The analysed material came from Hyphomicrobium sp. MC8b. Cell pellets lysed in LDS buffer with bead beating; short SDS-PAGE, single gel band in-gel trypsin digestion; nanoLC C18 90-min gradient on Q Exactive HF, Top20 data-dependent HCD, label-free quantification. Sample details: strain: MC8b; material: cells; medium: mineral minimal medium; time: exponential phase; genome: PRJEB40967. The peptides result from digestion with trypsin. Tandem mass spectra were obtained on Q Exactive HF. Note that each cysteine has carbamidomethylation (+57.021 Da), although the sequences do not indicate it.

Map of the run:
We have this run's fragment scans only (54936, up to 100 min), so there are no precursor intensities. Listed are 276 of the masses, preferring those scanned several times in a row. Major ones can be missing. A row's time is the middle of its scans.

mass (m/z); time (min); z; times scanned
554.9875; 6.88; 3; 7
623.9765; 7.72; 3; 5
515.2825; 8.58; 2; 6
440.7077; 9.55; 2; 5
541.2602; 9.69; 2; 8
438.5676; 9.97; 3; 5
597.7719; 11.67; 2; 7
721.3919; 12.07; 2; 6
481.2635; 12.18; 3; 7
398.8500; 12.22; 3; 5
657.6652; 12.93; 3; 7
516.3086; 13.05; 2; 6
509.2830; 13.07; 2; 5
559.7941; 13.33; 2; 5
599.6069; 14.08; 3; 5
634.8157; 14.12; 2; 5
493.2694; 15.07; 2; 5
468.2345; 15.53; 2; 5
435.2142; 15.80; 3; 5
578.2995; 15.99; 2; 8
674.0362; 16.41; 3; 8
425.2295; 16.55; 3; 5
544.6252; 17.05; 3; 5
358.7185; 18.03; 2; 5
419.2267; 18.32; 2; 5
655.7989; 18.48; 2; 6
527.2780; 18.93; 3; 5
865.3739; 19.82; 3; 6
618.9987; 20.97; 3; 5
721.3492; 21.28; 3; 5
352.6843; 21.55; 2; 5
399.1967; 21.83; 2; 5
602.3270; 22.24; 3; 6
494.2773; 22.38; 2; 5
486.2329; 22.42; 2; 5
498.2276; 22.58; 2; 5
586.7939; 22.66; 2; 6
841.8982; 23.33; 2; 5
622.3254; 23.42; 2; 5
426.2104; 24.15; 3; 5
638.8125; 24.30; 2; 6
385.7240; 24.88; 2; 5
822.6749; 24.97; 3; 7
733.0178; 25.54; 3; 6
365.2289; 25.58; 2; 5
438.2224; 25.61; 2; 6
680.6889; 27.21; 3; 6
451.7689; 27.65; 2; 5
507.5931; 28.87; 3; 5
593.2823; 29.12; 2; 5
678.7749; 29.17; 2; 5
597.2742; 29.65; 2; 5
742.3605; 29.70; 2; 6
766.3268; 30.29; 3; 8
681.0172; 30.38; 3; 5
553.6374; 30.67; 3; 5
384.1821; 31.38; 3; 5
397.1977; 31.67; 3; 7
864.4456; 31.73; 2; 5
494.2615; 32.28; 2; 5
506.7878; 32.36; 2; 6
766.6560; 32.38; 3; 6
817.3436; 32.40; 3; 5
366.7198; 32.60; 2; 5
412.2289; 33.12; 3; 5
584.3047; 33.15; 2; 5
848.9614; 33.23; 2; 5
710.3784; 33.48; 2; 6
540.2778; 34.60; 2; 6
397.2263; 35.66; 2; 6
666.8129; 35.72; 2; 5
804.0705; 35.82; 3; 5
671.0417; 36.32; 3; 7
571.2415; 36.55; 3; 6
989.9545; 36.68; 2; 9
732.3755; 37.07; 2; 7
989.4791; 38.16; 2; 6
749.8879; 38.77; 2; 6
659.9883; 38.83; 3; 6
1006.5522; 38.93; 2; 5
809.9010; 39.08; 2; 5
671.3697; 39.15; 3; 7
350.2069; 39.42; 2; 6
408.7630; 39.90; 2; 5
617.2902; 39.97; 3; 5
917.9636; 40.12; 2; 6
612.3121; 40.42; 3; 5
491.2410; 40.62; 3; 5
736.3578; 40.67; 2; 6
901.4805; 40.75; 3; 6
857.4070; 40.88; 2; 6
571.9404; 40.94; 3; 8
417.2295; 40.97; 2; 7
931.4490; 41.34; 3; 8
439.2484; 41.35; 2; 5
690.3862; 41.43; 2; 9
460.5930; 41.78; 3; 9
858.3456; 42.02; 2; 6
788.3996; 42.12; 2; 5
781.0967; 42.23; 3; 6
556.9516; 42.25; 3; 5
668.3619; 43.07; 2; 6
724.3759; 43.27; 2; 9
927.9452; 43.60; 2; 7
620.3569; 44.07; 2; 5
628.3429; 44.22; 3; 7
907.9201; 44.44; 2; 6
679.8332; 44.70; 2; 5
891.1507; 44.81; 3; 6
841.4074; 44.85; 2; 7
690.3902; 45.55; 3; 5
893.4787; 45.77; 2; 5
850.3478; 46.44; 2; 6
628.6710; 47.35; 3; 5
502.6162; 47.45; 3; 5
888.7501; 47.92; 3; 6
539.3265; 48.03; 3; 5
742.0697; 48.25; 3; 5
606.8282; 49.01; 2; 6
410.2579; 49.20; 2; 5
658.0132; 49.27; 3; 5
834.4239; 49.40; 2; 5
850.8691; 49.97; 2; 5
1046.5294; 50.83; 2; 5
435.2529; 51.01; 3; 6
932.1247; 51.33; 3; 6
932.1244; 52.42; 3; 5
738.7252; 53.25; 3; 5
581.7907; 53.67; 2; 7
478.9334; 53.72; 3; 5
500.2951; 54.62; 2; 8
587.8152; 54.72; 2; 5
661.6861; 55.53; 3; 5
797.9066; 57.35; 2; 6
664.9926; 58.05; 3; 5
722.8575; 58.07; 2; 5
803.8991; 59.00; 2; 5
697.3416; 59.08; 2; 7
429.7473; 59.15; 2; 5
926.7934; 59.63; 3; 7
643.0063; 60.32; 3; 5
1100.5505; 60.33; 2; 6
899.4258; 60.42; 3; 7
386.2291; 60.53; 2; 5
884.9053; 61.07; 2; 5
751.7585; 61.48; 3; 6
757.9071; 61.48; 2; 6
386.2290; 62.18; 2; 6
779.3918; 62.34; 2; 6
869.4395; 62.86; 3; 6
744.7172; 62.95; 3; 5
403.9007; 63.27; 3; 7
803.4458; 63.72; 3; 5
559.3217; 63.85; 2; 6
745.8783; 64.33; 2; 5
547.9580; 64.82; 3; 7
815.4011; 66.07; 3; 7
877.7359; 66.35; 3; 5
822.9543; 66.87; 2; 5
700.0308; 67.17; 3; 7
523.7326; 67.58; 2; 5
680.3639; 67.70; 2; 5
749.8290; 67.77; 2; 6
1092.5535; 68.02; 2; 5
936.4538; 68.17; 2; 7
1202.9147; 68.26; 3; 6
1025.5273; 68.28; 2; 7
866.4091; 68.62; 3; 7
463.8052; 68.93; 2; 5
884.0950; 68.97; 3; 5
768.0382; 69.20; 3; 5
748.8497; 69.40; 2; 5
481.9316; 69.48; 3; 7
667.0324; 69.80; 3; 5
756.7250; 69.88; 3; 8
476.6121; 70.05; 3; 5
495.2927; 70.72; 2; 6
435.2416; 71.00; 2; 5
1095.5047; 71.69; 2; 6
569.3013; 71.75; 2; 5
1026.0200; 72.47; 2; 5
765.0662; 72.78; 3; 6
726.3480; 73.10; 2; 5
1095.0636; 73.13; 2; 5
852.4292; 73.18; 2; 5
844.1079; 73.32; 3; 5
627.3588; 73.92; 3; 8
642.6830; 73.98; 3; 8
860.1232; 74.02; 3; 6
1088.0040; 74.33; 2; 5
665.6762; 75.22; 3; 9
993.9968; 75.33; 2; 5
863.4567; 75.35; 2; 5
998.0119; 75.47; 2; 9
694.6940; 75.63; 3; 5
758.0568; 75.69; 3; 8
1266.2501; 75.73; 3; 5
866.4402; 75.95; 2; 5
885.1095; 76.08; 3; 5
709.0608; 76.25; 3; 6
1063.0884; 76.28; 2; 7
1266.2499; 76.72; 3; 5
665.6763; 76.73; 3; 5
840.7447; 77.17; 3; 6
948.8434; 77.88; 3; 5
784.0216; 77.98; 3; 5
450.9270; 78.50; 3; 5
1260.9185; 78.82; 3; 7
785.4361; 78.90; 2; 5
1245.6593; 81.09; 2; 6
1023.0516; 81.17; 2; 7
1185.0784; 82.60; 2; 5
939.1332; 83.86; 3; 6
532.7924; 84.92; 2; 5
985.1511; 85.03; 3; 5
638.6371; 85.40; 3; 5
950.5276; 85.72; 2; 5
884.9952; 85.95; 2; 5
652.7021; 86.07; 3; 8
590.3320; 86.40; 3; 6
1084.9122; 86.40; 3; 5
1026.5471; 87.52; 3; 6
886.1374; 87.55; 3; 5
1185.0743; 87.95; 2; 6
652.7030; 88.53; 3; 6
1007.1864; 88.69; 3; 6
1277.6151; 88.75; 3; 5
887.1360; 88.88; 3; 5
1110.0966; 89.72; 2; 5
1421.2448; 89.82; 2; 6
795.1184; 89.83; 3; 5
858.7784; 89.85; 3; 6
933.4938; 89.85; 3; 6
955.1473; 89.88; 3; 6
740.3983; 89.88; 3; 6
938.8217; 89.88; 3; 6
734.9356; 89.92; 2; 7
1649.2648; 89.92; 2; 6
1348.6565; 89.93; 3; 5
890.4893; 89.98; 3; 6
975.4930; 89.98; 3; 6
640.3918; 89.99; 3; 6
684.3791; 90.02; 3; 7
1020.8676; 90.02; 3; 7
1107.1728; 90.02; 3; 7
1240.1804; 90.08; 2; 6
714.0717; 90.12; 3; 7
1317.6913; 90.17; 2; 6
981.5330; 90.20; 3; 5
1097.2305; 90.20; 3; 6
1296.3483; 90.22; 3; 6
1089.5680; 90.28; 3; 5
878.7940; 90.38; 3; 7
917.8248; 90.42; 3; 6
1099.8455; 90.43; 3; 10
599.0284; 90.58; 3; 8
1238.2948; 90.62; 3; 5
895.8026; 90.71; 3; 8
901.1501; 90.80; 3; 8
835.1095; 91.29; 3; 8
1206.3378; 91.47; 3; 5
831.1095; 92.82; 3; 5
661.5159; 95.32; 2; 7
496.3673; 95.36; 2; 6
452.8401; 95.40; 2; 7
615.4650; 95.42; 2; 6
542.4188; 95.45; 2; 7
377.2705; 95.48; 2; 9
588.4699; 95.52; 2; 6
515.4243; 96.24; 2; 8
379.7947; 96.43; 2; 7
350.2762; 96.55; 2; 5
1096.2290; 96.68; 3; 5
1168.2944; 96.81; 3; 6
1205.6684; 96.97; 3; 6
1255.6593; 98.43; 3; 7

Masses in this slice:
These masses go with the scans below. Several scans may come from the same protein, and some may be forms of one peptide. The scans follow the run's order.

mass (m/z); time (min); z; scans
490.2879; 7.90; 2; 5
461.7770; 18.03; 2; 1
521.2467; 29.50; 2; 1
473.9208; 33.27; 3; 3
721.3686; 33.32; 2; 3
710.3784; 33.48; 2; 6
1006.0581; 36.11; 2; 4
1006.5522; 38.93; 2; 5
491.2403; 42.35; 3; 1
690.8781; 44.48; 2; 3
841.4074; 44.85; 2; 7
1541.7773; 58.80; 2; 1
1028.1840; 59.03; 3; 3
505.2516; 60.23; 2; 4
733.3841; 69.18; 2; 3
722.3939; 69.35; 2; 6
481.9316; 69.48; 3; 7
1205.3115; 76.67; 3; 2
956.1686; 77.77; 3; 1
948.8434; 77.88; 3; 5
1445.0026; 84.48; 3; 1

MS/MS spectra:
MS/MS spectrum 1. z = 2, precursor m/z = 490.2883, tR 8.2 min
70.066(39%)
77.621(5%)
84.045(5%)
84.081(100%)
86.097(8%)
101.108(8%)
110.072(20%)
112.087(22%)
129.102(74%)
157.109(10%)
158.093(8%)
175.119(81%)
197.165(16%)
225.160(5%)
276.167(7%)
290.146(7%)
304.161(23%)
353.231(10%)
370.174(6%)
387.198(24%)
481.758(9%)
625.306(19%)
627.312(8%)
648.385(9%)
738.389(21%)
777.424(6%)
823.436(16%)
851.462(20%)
Matched peaks: 175.119 [y1], 290.146 [y2], 387.198 [y3], 625.306 [y5], 738.389 [y6], 157.109 [y1-H2O], 158.093 [y1-NH3], 370.174 [y3-NH3], 225.160 [b2-NH3], 101.108 [a1], 70.066 [imm. P], 84.081 [imm. K-NH3], 86.097 [imm. L/I], 110.072 [imm. H], 112.087 [imm. R-NH3]
First choice: KLLTHPDR [0.99]
Source protein: Methanol dehydrogenase (Cytochrome) large subunit apoprotein (SAMN04488557_2193, A0A1I7NHC5, Hyphomicrobium facile)

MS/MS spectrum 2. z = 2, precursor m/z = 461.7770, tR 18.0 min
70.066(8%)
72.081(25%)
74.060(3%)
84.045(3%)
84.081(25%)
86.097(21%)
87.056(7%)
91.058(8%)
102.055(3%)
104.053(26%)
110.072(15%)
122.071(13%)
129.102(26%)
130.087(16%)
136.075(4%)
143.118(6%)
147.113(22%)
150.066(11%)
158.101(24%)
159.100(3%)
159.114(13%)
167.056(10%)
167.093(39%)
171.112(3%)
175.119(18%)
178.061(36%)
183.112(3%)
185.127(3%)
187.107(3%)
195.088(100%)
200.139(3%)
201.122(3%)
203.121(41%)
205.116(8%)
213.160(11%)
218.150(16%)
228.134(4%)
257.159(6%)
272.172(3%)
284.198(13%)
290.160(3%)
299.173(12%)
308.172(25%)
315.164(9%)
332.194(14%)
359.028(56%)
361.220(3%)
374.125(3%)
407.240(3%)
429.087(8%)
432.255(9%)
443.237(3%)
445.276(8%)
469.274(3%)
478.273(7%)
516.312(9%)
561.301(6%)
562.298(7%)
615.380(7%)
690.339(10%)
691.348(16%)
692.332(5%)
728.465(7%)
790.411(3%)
Matched peaks: 147.113 [y1], 218.150 [y2], 332.194 [y3], 445.276 [y4], 516.312 [y5], 615.380 [y6], 728.465 [y7], 195.088 [b2], 308.172 [b3], 407.240 [b4], 478.273 [b5], 129.102 [y1-H2O], 130.087 [y1-NH3], 200.139 [y2-H2O], 201.122 [y2-NH3], 315.164 [y3-NH3], 290.160 [b3-H2O], 167.093 [a2], 143.118 [VA-CO internal], 171.112 [VA internal], 185.127 [AL internal], 213.160 [LV internal], 228.134 [LN internal], 284.198 [LVA internal], 299.173 [ALN internal], 72.081 [imm. V], 84.081 [imm. K-NH3], 86.097 [imm. L/I], 87.056 [imm. N], 110.072 [imm. H]
First choice: GHLVALNAK [0.99]
Source protein: Methanol dehydrogenase (Cytochrome) large subunit apoprotein (SAMN04488557_2193, A0A1I7NHC5, Hyphomicrobium facile)

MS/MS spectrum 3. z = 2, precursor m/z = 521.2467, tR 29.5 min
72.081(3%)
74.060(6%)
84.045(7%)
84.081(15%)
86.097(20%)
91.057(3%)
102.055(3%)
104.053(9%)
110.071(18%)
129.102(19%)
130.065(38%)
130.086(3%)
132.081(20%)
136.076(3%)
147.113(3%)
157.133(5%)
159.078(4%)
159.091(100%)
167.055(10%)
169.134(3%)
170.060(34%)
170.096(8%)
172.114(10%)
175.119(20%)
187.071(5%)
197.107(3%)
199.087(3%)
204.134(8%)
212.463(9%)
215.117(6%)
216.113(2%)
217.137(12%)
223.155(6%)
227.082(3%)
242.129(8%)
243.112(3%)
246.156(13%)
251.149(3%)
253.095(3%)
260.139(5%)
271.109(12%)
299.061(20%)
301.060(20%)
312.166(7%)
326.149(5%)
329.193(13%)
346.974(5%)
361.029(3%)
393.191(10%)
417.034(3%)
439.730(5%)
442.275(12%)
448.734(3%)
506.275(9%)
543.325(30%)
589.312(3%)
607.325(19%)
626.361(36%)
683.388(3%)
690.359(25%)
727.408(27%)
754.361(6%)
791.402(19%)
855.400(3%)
Matched peaks: 175.119 [y1], 246.156 [y2], 393.191 [y3], 506.275 [y4], 607.325 [y5], 754.361 [y6], 855.400 [y7], 329.193 [y3-CH4SO], 442.275 [y4-CH4SO], 543.325 [y5-CH4SO], 589.312 [y5-H2O], 690.359 [y6-CH4SO], 791.402 [y7-CH4SO], 260.139 [a2], 74.060 [imm. T], 86.097 [imm. L/I], 104.053 [imm. M], 159.091 [imm. W]
First choice: WTM[Oxidation]TIM[Oxidation]AR [0.99]
Source protein: Methanol dehydrogenase (Cytochrome) large subunit apoprotein (SAMN04488557_2193, A0A1I7NHC5, Hyphomicrobium facile)

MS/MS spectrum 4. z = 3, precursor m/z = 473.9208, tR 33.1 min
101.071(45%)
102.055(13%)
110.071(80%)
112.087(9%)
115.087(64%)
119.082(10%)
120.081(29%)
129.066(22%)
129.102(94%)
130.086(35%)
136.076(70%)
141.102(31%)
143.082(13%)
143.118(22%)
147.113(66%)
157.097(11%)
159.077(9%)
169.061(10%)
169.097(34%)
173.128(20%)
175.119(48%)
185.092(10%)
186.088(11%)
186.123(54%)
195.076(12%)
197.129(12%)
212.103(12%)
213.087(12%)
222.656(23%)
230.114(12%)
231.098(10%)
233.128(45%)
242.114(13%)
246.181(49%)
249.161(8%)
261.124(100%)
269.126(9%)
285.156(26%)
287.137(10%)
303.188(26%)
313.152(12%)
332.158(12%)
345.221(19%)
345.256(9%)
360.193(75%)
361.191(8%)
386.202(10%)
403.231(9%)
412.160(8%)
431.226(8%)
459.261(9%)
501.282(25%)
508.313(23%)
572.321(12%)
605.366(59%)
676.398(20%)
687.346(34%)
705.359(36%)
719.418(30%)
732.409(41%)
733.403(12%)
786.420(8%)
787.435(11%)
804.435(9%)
Matched peaks: 147.113 [y1], 246.181 [y2], 173.128 [y3^2], 508.313 [y4], 605.366 [y5], 303.188 [y5^2], 676.398 [y6], 157.097 [b2], 285.156 [b3], 386.202 [b4], 130.086 [y1-NH3], 787.435 [y7-NH3], 129.102 [a2], 269.126 [GQT-H2O internal], 287.137 [GQT internal], 332.158 [APY internal], 360.193 [PYV internal], 431.226 [APYV internal], 459.261 [PYVV internal], 101.071 [imm. Q], 102.055 [imm. E], 136.076 [imm. Y]
First choice: VGQTETQAPYVVK [0.99]
Source protein: Methanol dehydrogenase (Cytochrome) large subunit apoprotein (SAMN04488557_2193, A0A1I7NHC5, Hyphomicrobium facile)

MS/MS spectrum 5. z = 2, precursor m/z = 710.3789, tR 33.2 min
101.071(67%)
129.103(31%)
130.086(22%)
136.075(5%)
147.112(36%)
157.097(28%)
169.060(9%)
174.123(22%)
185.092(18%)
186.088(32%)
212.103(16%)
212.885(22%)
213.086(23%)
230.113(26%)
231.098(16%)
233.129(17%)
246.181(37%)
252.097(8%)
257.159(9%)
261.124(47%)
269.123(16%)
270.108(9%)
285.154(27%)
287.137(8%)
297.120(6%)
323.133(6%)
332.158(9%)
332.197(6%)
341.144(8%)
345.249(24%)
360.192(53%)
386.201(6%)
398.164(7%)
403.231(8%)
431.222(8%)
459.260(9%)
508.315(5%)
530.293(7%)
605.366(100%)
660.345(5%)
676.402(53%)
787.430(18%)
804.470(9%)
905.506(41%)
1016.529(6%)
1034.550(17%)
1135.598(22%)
Same neutral mass as scan 4, in a different charge state and at about the same time. Recurring here: that scan's b2, b3, b4, y1, y2, y4, y5 and y6.
Matched peaks: 147.112 [y1], 246.181 [y2], 345.249 [y3], 508.315 [y4], 605.366 [y5], 676.402 [y6], 804.470 [y7], 905.506 [y8], 1034.550 [y9], 1135.598 [y10], 157.097 [b2], 285.154 [b3], 386.201 [b4], 130.086 [y1-NH3], 787.430 [y7-NH3], 1016.529 [y9-H2O], 129.103 [a2], 257.159 [a3], 186.088 [GQ internal], 212.103 [QT-H2O internal], 213.086 [TE-H2O internal], 230.113 [QT internal], 231.098 [TE internal], 233.129 [PY-CO internal], 261.124 [PY internal], 269.123 [GQT-H2O internal], 287.137 [GQT internal], 332.158 [APY internal], 360.192 [PYV internal], 459.260 [PYVV internal], 101.071 [imm. Q], 136.075 [imm. Y]
First choice: VGQTETQAPYVVK [0.99]
Source protein: Methanol dehydrogenase (Cytochrome) large subunit apoprotein (SAMN04488557_2193, A0A1I7NHC5, Hyphomicrobium facile)

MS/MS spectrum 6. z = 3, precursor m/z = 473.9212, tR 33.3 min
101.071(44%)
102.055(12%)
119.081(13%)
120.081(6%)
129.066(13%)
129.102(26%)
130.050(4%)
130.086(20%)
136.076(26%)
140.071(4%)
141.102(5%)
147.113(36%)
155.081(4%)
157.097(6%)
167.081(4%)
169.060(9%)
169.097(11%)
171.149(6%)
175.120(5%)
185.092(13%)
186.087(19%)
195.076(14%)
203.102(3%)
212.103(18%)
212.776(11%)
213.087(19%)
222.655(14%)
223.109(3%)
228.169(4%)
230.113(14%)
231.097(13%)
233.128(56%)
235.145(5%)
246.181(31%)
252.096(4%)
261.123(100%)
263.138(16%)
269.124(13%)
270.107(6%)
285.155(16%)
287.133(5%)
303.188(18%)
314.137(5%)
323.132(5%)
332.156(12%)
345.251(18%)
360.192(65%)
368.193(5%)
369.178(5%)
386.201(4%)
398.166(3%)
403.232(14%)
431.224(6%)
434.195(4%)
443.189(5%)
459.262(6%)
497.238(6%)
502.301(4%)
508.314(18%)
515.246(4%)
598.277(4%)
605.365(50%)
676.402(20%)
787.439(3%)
Same precursor as scan 4 and at about the same time. The peaks in common include scan 4's b3, b4, y1, y2, y4, y5, y5^2 and y6.
Matched peaks: 147.113 [y1], 246.181 [y2], 345.251 [y3], 508.314 [y4], 605.365 [y5], 303.188 [y5^2], 676.402 [y6], 157.097 [b2], 285.155 [b3], 386.201 [b4], 515.246 [b5], 130.086 [y1-NH3], 228.169 [y2-H2O], 787.439 [y7-NH3], 368.193 [b4-H2O], 369.178 [b4-NH3], 497.238 [b5-H2O], 598.277 [b6-H2O], 129.102 [a2], 269.124 [GQT-H2O internal], 287.133 [GQT internal], 360.192 [PYV internal], 459.262 [PYVV internal], 101.071 [imm. Q], 102.055 [imm. E], 136.076 [imm. Y]
First choice: VGQTETQAPYVVK [0.99]
Source protein: Methanol dehydrogenase (Cytochrome) large subunit apoprotein (SAMN04488557_2193, A0A1I7NHC5, Hyphomicrobium facile)

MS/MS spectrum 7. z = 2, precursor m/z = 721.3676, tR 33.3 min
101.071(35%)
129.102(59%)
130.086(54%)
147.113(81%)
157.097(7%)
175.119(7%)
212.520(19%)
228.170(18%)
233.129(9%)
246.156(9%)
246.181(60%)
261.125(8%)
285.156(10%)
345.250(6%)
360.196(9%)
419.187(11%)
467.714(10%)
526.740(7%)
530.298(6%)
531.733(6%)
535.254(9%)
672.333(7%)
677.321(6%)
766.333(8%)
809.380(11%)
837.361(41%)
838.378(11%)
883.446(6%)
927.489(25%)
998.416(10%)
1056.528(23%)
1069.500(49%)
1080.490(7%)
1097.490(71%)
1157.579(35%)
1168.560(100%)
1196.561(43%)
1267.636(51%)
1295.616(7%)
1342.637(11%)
Relative to scan 5, the neutral mass is about 21.98 Da heavier. Shared peaks include scan 5's b2, b3, y1, y2 and y3. Shifted by that mass: scan 5's y9 to 1056.528, y10 to 1157.579.
Matched peaks: 147.113 [y1], 246.181 [y2], 345.250 [y3], 1056.528 [y9], 1157.579 [y10], 157.097 [b2], 285.156 [b3], 766.333 [b7], 837.361 [b8], 1097.490 [b10], 1196.561 [b11], 1295.616 [b12], 130.086 [y1-NH3], 228.170 [y2-H2O], 1267.636 [y11-H2O], 129.102 [a2], 809.380 [a8], 1168.560 [a11], 233.129 [PY-CO internal], 261.125 [PY internal], 101.071 [imm. Q]
First choice: VGQTETQAPYVVK + a sodium ion in place of a proton (+21.982 Da) (site open) [0.90]
Source protein: Methanol dehydrogenase (Cytochrome) large subunit apoprotein (SAMN04488557_2193, A0A1I7NHC5, Hyphomicrobium facile)

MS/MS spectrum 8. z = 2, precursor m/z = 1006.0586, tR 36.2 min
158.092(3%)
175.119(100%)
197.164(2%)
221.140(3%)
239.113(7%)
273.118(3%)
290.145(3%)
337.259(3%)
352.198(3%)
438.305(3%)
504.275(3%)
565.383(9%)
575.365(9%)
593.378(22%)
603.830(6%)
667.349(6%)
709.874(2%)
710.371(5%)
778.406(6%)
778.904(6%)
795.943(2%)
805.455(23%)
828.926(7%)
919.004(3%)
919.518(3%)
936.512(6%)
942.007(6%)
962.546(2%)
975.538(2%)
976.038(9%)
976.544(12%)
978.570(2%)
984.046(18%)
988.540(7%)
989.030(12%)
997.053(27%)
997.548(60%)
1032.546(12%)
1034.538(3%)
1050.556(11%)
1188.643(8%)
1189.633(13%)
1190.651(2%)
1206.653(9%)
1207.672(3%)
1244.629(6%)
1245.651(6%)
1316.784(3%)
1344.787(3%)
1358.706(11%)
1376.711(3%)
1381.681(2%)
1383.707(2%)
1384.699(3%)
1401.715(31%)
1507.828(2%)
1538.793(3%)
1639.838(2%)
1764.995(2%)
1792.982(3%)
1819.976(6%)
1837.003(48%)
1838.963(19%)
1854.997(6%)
Matched peaks: 175.119 [y1], 290.145 [y2], 504.275 [y4], 667.349 [y5], 936.512 [y8], 1050.556 [y9], 1206.653 [y10], 603.830 [y10^2], 709.874 [y12^2], 778.406 [y13^2], 828.926 [y14^2], 942.007 [y16^2], 593.378 [b5], 805.455 [b7], 1344.787 [b12], 1507.828 [b13], 1837.003 [b16], 919.004 [b16^2], 158.092 [y1-NH3], 273.118 [y2-NH3], 1032.546 [y9-H2O], 1188.643 [y10-H2O], 1189.633 [y10-NH3], 1401.715 [y12-NH3], 1538.793 [y13-NH3], 1639.838 [y14-NH3], 337.259 [b3-H2O], 438.305 [b4-H2O], 575.365 [b5-H2O], 795.943 [b14-H2O^2], 1819.976 [b16-NH3], 565.383 [a5], 1316.784 [a12], 997.053 [parent-H2O^2], 997.548 [parent-NH3^2], 239.113 [TH internal], 352.198 [LTH internal], 778.904 [y13^2+i]
First choice: KLLTHPDRNGIVYTLDR [0.99]
Source protein: Methanol dehydrogenase (Cytochrome) large subunit apoprotein (SAMN04488557_2193, A0A1I7NHC5, Hyphomicrobium facile)

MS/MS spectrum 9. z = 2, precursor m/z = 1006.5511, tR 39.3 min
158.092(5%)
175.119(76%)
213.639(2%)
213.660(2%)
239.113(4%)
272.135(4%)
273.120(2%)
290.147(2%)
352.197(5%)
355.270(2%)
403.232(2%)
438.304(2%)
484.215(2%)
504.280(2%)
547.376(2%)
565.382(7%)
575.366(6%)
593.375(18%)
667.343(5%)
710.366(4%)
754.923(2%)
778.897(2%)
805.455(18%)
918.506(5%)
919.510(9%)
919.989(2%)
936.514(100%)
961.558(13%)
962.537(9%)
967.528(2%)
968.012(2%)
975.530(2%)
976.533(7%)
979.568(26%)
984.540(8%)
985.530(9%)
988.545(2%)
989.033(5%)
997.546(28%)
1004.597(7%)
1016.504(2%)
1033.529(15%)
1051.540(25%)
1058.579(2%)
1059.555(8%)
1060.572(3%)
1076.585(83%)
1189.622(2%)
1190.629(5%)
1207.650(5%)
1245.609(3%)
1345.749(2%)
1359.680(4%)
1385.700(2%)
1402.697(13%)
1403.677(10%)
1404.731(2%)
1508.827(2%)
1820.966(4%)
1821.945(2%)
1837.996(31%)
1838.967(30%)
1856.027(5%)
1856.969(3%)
Relative to scan 8, this peptide measures about 0.99 Da heavier. The peaks in common include that scan's b5, b7, y1, y2, y4, y5 and y8. Moved by the same mass, divided by the ion's charge: scan 8's b12 to 1345.749, b13 to 1508.827, b16 to 1837.996, b16^2 to 919.510, y9 to 1051.540.
Matched peaks: 175.119 [y1], 290.147 [y2], 403.232 [y3], 504.280 [y4], 667.343 [y5], 936.514 [y8], 1051.540 [y9], 1207.650 [y10], 710.366 [y12^2], 778.897 [y13^2], 355.270 [b3], 593.375 [b5], 805.455 [b7], 961.558 [b8], 1076.585 [b9], 1345.749 [b12], 1508.827 [b13], 754.923 [b13^2], 1837.996 [b16], 919.510 [b16^2], 158.092 [y1-NH3], 272.135 [y2-H2O], 273.120 [y2-NH3], 918.506 [y8-H2O], 1033.529 [y9-H2O], 1189.622 [y10-H2O], 1190.629 [y10-NH3], 1402.697 [y12-NH3], 438.304 [b4-H2O], 575.366 [b5-H2O], 1058.579 [b9-H2O], 1059.555 [b9-NH3], 1820.966 [b16-NH3], 565.382 [a5], 997.546 [parent-H2O^2], 239.113 [TH internal], 352.197 [LTH internal], 484.215 [PDRN[Deamidated] internal]
First choice: KLLTHPDRN[Deamidated]GIVYTLDR [0.99]
Source protein: Methanol dehydrogenase (Cytochrome) large subunit apoprotein (SAMN04488557_2193, A0A1I7NHC5, Hyphomicrobium facile)

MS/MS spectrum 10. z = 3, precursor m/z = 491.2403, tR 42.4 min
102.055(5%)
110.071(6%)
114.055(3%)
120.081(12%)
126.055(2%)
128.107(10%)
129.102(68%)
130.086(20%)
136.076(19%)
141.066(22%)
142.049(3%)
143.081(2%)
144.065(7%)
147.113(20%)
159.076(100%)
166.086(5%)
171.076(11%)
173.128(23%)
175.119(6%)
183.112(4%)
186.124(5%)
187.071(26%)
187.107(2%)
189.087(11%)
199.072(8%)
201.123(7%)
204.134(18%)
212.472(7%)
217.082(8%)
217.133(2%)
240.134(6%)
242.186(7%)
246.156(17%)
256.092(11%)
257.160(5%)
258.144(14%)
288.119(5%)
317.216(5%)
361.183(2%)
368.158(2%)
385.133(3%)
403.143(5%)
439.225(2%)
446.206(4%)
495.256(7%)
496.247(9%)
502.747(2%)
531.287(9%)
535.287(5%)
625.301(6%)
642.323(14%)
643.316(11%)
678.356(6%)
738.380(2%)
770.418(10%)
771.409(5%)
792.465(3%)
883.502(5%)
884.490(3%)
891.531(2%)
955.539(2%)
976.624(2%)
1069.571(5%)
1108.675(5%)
Matched peaks: 147.113 [y1], 495.256 [y4], 642.323 [y5], 770.418 [y6], 883.502 [y7], 1069.571 [y9], 535.287 [y9^2], 187.071 [b2], 403.143 [b4], 129.102 [y1-H2O], 130.086 [y1-NH3], 257.160 [y2-H2O], 258.144 [y2-NH3], 625.301 [y5-NH3], 385.133 [b4-H2O], 159.076 [a2], 189.087 [DT-CO internal], 199.072 [DT-H2O internal], 217.082 [DT internal], 242.186 [LK internal], 288.119 [ADT internal], 368.158 [FGY internal], 120.081 [imm. F], 136.076 [imm. Y]
First choice: DADTGT[Formyl]LKFGYQK [0.85]
Source protein: Methanol dehydrogenase (Cytochrome) large subunit apoprotein (SAMN04488557_2193, A0A1I7NHC5, Hyphomicrobium facile)

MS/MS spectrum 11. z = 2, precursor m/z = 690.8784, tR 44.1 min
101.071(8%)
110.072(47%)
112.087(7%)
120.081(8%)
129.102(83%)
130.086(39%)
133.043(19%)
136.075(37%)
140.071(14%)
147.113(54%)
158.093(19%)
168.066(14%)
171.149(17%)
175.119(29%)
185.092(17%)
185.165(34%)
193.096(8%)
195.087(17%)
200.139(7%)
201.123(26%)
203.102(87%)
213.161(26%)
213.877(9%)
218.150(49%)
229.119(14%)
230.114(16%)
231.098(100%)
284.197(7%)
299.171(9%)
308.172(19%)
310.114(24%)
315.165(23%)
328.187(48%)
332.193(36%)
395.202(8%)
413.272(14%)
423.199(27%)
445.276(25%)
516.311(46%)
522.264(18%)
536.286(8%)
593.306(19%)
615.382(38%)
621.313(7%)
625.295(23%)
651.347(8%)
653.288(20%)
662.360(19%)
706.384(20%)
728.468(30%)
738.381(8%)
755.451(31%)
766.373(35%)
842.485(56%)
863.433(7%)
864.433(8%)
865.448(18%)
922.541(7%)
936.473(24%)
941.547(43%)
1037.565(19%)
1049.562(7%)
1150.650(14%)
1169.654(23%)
Relative to scan 2, this peptide measures about 458.20 Da heavier. Recurring here: that scan's y1, y2, y3, y4, y5, y6 and y7. Moved by the same mass: scan 2's b2 to 653.288 (b6 here), b3 to 766.373 (b7 here), b4 to 865.448 (b8 here), b5 to 936.473 (b9 here).
Matched peaks: 147.113 [y1], 218.150 [y2], 332.193 [y3], 445.276 [y4], 516.311 [y5], 615.382 [y6], 728.468 [y7], 922.541 [y9], 1037.565 [y10], 1150.650 [y11], 231.098 [b2], 653.288 [b6], 766.373 [b7], 865.448 [b8], 936.473 [b9], 1049.562 [b10], 129.102 [y1-H2O], 130.086 [y1-NH3], 200.139 [y2-H2O], 201.123 [y2-NH3], 315.165 [y3-NH3], 203.102 [a2], 625.295 [a6], 738.381 [a7], 185.165 [LV-CO internal], 195.087 [GH internal], 213.161 [LV internal], 229.119 [LD internal], 284.197 [LVA internal], 299.171 [ALN internal], 308.172 [GHL internal], 310.114 [DGH internal], 423.199 [LDGH internal], 110.072 [imm. H]
First choice: TQ[Deamidated]LDGHLVALNAK [0.99]
Source protein: Methanol dehydrogenase (Cytochrome) large subunit apoprotein (SAMN04488557_2193, A0A1I7NHC5, Hyphomicrobium facile)

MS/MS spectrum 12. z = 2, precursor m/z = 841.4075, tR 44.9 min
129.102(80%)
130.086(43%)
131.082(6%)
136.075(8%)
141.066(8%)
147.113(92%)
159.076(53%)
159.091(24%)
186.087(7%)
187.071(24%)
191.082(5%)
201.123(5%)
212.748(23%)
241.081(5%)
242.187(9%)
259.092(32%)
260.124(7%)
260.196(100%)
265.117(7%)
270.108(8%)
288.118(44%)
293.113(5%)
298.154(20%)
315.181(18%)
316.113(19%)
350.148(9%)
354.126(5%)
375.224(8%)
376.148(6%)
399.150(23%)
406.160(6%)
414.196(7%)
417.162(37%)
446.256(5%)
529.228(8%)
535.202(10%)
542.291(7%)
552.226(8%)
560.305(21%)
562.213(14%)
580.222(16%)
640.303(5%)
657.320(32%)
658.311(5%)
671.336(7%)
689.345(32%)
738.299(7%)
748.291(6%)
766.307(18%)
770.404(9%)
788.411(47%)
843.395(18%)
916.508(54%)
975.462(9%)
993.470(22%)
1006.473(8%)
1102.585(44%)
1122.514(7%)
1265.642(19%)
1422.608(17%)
Matched peaks: -
First choice: unassigned

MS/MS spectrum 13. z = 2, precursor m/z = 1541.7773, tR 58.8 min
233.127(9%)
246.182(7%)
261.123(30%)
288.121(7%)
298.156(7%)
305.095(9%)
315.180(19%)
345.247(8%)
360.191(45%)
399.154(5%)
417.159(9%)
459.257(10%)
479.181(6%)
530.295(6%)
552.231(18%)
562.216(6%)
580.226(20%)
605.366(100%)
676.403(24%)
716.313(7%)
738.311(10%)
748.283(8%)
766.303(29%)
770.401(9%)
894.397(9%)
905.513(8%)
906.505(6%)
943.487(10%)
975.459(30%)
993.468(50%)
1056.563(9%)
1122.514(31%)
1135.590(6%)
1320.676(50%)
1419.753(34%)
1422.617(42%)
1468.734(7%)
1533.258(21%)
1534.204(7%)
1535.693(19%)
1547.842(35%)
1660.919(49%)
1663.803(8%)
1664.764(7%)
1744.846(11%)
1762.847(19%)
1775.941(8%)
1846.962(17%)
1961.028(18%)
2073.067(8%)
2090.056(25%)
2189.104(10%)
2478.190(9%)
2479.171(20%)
Matched peaks: -
First choice: no reliable match

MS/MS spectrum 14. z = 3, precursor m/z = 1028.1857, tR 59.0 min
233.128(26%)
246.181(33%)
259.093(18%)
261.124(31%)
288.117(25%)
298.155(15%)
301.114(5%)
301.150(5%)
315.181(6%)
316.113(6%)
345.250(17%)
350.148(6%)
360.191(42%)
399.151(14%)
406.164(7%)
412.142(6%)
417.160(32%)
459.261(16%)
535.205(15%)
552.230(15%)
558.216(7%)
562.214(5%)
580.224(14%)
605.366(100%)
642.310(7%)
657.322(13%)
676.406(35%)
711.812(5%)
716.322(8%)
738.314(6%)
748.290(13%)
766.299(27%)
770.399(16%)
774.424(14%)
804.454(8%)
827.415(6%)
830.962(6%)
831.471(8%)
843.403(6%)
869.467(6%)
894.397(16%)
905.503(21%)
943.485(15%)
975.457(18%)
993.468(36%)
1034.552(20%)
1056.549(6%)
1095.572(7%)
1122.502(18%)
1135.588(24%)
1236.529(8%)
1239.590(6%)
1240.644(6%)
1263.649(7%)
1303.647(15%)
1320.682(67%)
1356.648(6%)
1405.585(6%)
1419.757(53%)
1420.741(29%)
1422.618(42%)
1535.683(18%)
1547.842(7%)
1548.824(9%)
Matched peaks: -
First choice: none found

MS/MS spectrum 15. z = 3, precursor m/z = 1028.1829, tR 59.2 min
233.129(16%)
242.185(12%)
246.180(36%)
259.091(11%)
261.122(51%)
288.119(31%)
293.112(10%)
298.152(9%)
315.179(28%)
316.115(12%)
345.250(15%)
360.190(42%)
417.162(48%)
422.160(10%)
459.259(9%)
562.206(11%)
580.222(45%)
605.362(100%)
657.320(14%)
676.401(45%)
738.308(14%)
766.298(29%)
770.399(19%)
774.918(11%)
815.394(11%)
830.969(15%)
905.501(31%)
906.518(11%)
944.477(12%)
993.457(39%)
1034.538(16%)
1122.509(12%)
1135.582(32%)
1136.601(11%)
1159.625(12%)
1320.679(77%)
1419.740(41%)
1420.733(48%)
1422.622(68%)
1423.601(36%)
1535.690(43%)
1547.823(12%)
Matched peaks: 246.180 [y2], 345.250 [y3], 605.362 [y5], 676.401 [y6], 905.501 [y8], 1034.538 [y9], 1135.582 [y10], 1320.679 [y12], 1419.740 [y13], 1547.823 [y14], 830.969 [y15^2], 288.119 [b3], 417.162 [b4], 766.298 [b6], 993.457 [b8], 1122.509 [b9], 1422.622 [b12], 1535.690 [b13], 738.308 [a6], 233.129 [PY-CO internal], 242.185 [IK internal], 259.091 [EE internal], 261.122 [PY internal], 316.115 [GEE internal], 360.190 [PYV internal], 459.259 [PYVV internal], 1420.733 [y13+i]
First choice: TGEEFW[Oxidation]KVENADIKVGQTETQAPYVVK [0.50]
Source protein: Methanol dehydrogenase (Cytochrome) large subunit apoprotein (SAMN04488557_2193, A0A1I7NHC5, Hyphomicrobium facile), if the peptide is right

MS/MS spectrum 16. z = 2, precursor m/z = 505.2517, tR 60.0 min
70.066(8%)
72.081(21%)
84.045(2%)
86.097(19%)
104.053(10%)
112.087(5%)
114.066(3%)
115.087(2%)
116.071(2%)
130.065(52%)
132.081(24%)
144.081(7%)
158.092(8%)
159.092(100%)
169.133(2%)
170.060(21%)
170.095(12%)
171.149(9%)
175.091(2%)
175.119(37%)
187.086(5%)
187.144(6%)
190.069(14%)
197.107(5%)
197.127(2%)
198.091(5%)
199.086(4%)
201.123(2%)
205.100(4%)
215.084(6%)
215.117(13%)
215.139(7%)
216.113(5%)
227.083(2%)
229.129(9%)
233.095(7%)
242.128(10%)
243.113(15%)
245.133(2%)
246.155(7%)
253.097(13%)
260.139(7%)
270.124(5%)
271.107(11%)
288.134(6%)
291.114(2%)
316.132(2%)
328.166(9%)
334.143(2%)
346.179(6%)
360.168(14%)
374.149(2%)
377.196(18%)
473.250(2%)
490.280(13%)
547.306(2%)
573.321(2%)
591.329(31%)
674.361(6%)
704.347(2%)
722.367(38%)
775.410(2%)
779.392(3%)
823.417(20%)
Compared with scan 3, this peptide measures about 31.99 Da lighter. The peaks in common include scan 3's y1 and y2. Moved by the same mass: that scan's y6 to 722.367, y7 to 823.417.
Matched peaks: 175.119 [y1], 246.155 [y2], 377.196 [y3], 490.280 [y4], 591.329 [y5], 722.367 [y6], 823.417 [y7], 288.134 [b2], 158.092 [y1-NH3], 229.129 [y2-NH3], 360.168 [y3-NH3], 473.250 [y4-NH3], 573.321 [y5-H2O], 270.124 [b2-H2O], 260.139 [a2], 187.144 [TI-CO internal], 197.127 [TI-H2O internal], 205.100 [TM-CO internal], 215.084 [TM-H2O internal], 215.139 [TI internal], 233.095 [TM internal], 245.133 [IM internal], 316.132 [TMT-H2O internal], 328.166 [MTI-H2O internal], 334.143 [TMT internal], 346.179 [MTI internal], 86.097 [imm. L/I], 104.053 [imm. M], 112.087 [imm. R-NH3], 159.092 [imm. W]
First choice: WTMTIMAR [0.99]
Source protein: Methanol dehydrogenase (Cytochrome) large subunit apoprotein (SAMN04488557_2193, A0A1I7NHC5, Hyphomicrobium facile)

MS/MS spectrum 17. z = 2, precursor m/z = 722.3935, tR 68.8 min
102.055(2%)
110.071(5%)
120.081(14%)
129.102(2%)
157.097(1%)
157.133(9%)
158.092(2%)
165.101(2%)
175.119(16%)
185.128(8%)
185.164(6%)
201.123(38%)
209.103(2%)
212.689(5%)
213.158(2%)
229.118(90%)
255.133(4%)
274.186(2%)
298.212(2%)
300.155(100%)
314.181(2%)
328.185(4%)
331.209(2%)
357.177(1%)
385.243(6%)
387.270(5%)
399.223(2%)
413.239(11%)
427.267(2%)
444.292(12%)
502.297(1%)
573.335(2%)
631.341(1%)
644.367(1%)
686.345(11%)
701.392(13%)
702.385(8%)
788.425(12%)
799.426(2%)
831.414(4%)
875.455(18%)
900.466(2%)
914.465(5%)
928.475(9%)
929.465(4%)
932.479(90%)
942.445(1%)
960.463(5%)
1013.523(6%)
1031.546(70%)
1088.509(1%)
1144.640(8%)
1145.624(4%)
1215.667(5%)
Matched peaks: 175.119 [y1], 274.186 [y2], 331.209 [y3], 444.292 [y4], 573.335 [y5], 644.367 [y6], 701.392 [y7], 788.425 [y8], 875.455 [y9], 932.479 [y10], 1031.546 [y11], 1144.640 [y12], 1215.667 [y13], 229.118 [b2], 300.155 [b3], 413.239 [b4], 158.092 [y1-NH3], 314.181 [y3-NH3], 427.267 [y4-NH3], 914.465 [y10-H2O], 201.123 [a2], 385.243 [a4], 129.102 [VG-CO internal], 157.097 [VG internal], 157.133 [IA-CO internal], 185.128 [IA internal], 185.164 [IV-CO internal], 213.158 [IV internal], 298.212 [IAI internal], 399.223 [ELGV internal], 102.055 [imm. E]
First choice: DIAIVGSSGAELGVR [0.50] or DLAIVGSSGAELGVR [0.50]
Source protein: Methanol dehydrogenase (Cytochrome) large subunit apoprotein (SAMN04488557_2193, A0A1I7NHC5, Hyphomicrobium facile)

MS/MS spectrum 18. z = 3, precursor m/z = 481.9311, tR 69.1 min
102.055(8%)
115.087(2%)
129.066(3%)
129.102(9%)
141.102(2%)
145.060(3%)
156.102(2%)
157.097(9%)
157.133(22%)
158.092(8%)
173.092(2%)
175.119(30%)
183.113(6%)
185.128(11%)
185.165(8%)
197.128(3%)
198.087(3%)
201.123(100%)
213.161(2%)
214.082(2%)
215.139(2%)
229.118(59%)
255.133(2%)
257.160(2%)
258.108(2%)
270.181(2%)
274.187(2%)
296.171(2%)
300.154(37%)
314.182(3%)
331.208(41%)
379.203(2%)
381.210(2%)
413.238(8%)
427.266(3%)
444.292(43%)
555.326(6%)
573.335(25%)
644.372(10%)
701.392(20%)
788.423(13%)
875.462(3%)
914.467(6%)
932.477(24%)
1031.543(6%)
Matched peaks: 175.119 [y1], 274.187 [y2], 331.208 [y3], 444.292 [y4], 573.335 [y5], 644.372 [y6], 701.392 [y7], 788.423 [y8], 875.462 [y9], 932.477 [y10], 1031.543 [y11], 229.118 [b2], 300.154 [b3], 413.238 [b4], 158.092 [y1-NH3], 257.160 [y2-NH3], 314.182 [y3-NH3], 427.266 [y4-NH3], 555.326 [y5-H2O], 914.467 [y10-H2O], 201.123 [a2], 129.066 [GA internal], 129.102 [VG-CO internal], 145.060 [GS internal], 157.097 [VG internal], 157.133 [IA-CO internal], 185.128 [IA internal], 185.165 [IV-CO internal], 213.161 [IV internal], 258.108 [GAE internal], 270.181 [IVG internal], 102.055 [imm. E]
First choice: DIAIVGSSGAELGVR [0.50] or DLAIVGSSGAELGVR [0.50]
Source protein: Methanol dehydrogenase (Cytochrome) large subunit apoprotein (SAMN04488557_2193, A0A1I7NHC5, Hyphomicrobium facile)

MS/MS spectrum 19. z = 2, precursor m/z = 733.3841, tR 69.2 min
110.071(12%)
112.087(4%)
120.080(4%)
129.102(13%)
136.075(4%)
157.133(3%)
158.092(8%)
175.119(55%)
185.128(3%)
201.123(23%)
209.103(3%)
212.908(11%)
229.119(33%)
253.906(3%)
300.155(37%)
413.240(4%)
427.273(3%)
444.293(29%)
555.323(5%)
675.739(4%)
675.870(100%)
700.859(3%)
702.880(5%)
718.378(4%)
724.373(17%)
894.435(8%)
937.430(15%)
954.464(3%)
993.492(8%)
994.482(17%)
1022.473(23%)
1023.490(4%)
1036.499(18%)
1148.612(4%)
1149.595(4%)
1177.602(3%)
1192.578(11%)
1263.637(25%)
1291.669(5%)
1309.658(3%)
Matched peaks: 175.119 [y1], 444.293 [y4], 954.464 [y10], 675.870 [y14^2], 229.119 [b2], 300.155 [b3], 413.240 [b4], 1022.473 [b11], 1192.578 [b13], 158.092 [y1-NH3], 937.430 [y10-NH3], 1036.499 [y11-NH3], 1148.612 [y12-H2O], 1149.595 [y12-NH3], 201.123 [a2], 994.482 [a11], 724.373 [parent-H2O^2], 157.133 [IA-CO internal], 185.128 [IA internal], 112.087 [imm. R-NH3]
First choice: DIAIVGSSGAELGVR, carrying a sodium ion in place of a proton (+21.982 Da) at an undetermined site [0.45] or DLAIVGSSGAELGVR with a sodium ion in place of a proton (+21.982 Da) (unlocalised) [0.45]
Source protein: Methanol dehydrogenase (Cytochrome) large subunit apoprotein (SAMN04488557_2193, A0A1I7NHC5, Hyphomicrobium facile)

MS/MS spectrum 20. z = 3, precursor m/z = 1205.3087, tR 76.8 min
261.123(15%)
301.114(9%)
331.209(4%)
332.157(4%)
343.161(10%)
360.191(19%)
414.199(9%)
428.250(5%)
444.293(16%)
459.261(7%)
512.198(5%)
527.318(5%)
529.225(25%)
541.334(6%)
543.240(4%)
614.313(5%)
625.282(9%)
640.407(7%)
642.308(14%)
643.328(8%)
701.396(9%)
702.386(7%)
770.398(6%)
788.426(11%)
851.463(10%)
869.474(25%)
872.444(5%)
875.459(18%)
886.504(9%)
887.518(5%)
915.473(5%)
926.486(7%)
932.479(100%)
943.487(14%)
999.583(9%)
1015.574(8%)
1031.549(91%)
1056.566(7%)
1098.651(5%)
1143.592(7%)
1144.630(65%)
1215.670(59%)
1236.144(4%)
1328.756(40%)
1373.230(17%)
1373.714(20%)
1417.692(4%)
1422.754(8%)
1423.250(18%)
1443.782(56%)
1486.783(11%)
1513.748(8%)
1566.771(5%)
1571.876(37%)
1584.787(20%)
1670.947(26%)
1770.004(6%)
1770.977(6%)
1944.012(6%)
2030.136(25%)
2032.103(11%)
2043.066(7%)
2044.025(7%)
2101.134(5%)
Matched peaks: 331.209 [y3], 444.293 [y4], 701.396 [y7], 788.426 [y8], 875.459 [y9], 932.479 [y10], 1031.549 [y11], 1144.630 [y12], 1215.670 [y13], 1328.756 [y14], 1443.782 [y15], 1571.876 [y16], 1670.947 [y17], 1770.004 [y18], 2030.136 [y20], 1015.574 [y20^2], 1373.230 [y27^2], 1422.754 [y28^2], 343.161 [b3], 414.199 [b4], 529.225 [b5], 642.308 [b6], 770.398 [b7], 869.474 [b8], 926.486 [b9], 1513.748 [b14], 1584.787 [b15], 1143.592 [b21^2], 512.198 [b5-NH3], 625.282 [b6-NH3], 851.463 [b8-H2O], 1566.771 [b15-H2O], 614.313 [a6], 261.123 [PY internal], 301.114 [NAD internal], 360.191 [PYV internal], 428.250 [ADIK internal], 459.261 [PYVV internal], 702.386 [PYVVKD internal], 1423.250 [y28^2+i]
First choice: VENADIKVGQTETQAPYVVKDIAIVGSSGAELGVR [0.99]
Source protein: Methanol dehydrogenase (Cytochrome) large subunit apoprotein (SAMN04488557_2193, A0A1I7NHC5, Hyphomicrobium facile)

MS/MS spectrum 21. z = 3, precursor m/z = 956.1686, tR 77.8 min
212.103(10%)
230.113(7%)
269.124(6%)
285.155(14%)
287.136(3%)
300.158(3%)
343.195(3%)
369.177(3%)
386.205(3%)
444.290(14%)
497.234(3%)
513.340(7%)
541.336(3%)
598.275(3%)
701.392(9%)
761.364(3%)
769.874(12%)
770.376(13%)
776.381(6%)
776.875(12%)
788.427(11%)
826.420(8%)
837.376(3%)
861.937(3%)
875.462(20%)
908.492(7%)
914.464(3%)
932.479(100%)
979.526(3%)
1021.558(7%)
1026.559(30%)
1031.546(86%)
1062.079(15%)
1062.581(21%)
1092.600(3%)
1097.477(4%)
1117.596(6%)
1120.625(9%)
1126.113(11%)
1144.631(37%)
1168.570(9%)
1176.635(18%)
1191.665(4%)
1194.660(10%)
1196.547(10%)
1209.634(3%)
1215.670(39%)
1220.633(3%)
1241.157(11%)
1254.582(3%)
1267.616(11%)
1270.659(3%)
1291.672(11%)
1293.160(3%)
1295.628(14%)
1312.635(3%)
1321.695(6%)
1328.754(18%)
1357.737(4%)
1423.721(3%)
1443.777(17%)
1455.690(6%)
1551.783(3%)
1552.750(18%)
Matched peaks: -
First choice: no reliable match

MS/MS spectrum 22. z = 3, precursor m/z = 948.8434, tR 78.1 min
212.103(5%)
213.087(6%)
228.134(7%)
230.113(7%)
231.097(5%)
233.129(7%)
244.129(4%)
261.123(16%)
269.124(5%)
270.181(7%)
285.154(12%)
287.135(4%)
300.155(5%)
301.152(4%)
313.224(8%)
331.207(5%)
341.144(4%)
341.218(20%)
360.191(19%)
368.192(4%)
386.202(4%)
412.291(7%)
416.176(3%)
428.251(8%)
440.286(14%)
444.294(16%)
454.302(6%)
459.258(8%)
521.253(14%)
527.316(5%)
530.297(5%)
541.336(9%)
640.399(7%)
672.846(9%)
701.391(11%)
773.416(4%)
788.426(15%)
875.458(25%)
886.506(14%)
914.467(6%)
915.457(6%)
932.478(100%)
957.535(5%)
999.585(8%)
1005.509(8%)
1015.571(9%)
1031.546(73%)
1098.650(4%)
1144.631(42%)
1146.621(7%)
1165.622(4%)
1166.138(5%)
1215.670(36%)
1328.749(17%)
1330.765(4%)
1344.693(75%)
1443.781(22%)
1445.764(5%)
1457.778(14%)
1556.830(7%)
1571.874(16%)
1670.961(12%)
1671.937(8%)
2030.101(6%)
Relative to scan 20, this peptide measures about 769.40 Da lighter. Shared peaks include that scan's y12, y13, y14, y15, y16, y17, y20 and y20^2.
Matched peaks: 331.207 [y3], 444.294 [y4], 701.391 [y7], 788.426 [y8], 875.458 [y9], 932.478 [y10], 1031.546 [y11], 1144.631 [y12], 1215.670 [y13], 1328.749 [y14], 1443.781 [y15], 1571.874 [y16], 1670.961 [y17], 2030.101 [y20], 1015.571 [y20^2], 1165.622 [y23^2], 1344.693 [y26^2], 285.154 [b3], 386.202 [b4], 914.467 [y10-H2O], 915.457 [y10-NH3], 368.192 [b4-H2O], 212.103 [QT-H2O internal], 213.087 [TE-H2O internal], 230.113 [QT internal], 231.097 [TE internal], 233.129 [PY-CO internal], 244.129 [KD internal], 261.123 [PY internal], 269.124 [GQT-H2O internal], 270.181 [IVG internal], 287.135 [GQT internal], 300.155 [DIA internal], 301.152 [TQA internal], 341.218 [AIVG internal], 360.191 [PYV internal], 416.176 [GQTE internal], 428.251 [KDIA internal], 459.258 [PYVV internal]
First choice: VGQTETQAPYVVKDIAIVGSSGAELGVR [0.99]
Source protein: Methanol dehydrogenase (Cytochrome) large subunit apoprotein (SAMN04488557_2193, A0A1I7NHC5, Hyphomicrobium facile)

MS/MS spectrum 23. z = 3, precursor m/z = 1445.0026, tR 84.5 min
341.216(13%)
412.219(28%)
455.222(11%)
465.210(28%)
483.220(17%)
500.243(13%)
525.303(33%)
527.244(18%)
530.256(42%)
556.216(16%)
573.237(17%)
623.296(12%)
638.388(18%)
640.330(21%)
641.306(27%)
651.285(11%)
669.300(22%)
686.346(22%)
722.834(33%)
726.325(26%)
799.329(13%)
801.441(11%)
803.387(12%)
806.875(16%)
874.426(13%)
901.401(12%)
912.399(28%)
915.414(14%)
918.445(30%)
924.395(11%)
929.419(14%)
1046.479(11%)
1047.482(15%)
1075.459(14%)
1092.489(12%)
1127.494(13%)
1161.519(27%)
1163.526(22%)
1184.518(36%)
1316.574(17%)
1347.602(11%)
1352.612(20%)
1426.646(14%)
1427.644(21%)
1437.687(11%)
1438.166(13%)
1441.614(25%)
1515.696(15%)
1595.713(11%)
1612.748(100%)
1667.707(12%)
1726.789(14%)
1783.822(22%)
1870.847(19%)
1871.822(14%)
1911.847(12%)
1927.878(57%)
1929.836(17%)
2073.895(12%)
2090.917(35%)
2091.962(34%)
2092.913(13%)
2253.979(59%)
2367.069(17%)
Matched peaks: 530.256 [y5], 686.346 [y6], 918.445 [y8], 1047.482 [y9], 1161.519 [y10], 1347.602 [y11], 722.834 [y12^2], 1515.696 [y13], 1612.748 [y14], 806.875 [y14^2], 1726.789 [y15], 1783.822 [y16], 500.243 [b6], 929.419 [b9], 1092.489 [b10], 1163.526 [b11], 1441.614 [b13], 1426.646 [y12-H2O], 1427.644 [y12-NH3], 1595.713 [y14-NH3], 1437.687 [y26-NH3^2], 483.220 [b6-NH3], 669.300 [b7-NH3], 726.325 [b8-NH3], 912.399 [b9-NH3], 1075.459 [b10-NH3], 341.216 [NLI internal]
First choice: IGGGTNWGWYAYDP[Oxidation]AVNLIYYGTGNPAPWNETMRPGDNK picked at isotope +1 [0.90]
Source protein: Methanol dehydrogenase (Cytochrome) large subunit apoprotein (SAMN04488557_2193, A0A1I7NHC5, Hyphomicrobium facile)

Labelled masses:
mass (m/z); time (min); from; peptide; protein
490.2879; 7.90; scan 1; KLLTHPDR; Methanol dehydrogenase (Cytochrome) large subunit apoprotein (A0A1I7NHC5)
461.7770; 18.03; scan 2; GHLVALNAK; Methanol dehydrogenase (Cytochrome) large subunit apoprotein (A0A1I7NHC5)
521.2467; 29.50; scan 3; WTM[Oxidation]TIM[Oxidation]AR; Methanol dehydrogenase (Cytochrome) large subunit apoprotein (A0A1I7NHC5)
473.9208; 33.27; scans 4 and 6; VGQTETQAPYVVK; Methanol dehydrogenase (Cytochrome) large subunit apoprotein (A0A1I7NHC5)
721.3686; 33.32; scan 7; VGQTETQAPYVVK plus a sodium ion in place of a proton (+21.982 Da), site not determined; Methanol dehydrogenase (Cytochrome) large subunit apoprotein (A0A1I7NHC5)
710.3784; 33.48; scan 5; VGQTETQAPYVVK; Methanol dehydrogenase (Cytochrome) large subunit apoprotein (A0A1I7NHC5)
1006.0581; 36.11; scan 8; KLLTHPDRNGIVYTLDR; Methanol dehydrogenase (Cytochrome) large subunit apoprotein (A0A1I7NHC5)
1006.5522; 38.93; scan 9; KLLTHPDRN[Deamidated]GIVYTLDR; Methanol dehydrogenase (Cytochrome) large subunit apoprotein (A0A1I7NHC5)
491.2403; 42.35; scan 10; DADTGT[Formyl]LKFGYQK; Methanol dehydrogenase (Cytochrome) large subunit apoprotein (A0A1I7NHC5)
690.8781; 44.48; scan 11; TQ[Deamidated]LDGHLVALNAK; Methanol dehydrogenase (Cytochrome) large subunit apoprotein (A0A1I7NHC5)
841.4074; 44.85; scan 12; unassigned; -
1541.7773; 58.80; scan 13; unassigned; -
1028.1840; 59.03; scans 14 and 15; TGEEFW[Oxidation]KVENADIKVGQTETQAPYVVK (only a guess); Methanol dehydrogenase (Cytochrome) large subunit apoprotein (A0A1I7NHC5), if the peptide is right
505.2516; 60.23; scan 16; WTMTIMAR; Methanol dehydrogenase (Cytochrome) large subunit apoprotein (A0A1I7NHC5)
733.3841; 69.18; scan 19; DIAIVGSSGAELGVR and a sodium ion in place of a proton (+21.982 Da), position not fixed by the fragments (I or L uncertain); Methanol dehydrogenase (Cytochrome) large subunit apoprotein (A0A1I7NHC5)
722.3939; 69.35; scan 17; DIAIVGSSGAELGVR (I or L uncertain); Methanol dehydrogenase (Cytochrome) large subunit apoprotein (A0A1I7NHC5)
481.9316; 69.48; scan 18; DIAIVGSSGAELGVR (I or L uncertain); Methanol dehydrogenase (Cytochrome) large subunit apoprotein (A0A1I7NHC5)
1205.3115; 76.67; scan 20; VENADIKVGQTETQAPYVVKDIAIVGSSGAELGVR; Methanol dehydrogenase (Cytochrome) large subunit apoprotein (A0A1I7NHC5)
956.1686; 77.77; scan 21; unassigned; -
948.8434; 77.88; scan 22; VGQTETQAPYVVKDIAIVGSSGAELGVR; Methanol dehydrogenase (Cytochrome) large subunit apoprotein (A0A1I7NHC5)
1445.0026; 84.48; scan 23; IGGGTNWGWYAYDP[Oxidation]AVNLIYYGTGNPAPWNETMRPGDNK picked at isotope +1; Methanol dehydrogenase (Cytochrome) large subunit apoprotein (A0A1I7NHC5)

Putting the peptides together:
- Scans 1, 2, 3, 4, 5, 6, 7, 8, 9, 10, 11, 16, 17, 18, 19, 20, 22 and 23: 11 peptides of Methanol dehydrogenase (Cytochrome) large subunit apoprotein (SAMN04488557_2193, A0A1I7NHC5, Hyphomicrobium facile). These scans cover residues 159-171, 179-213, 269-328 and 356-372 of its 629 residues. Scan 15 may belong here too.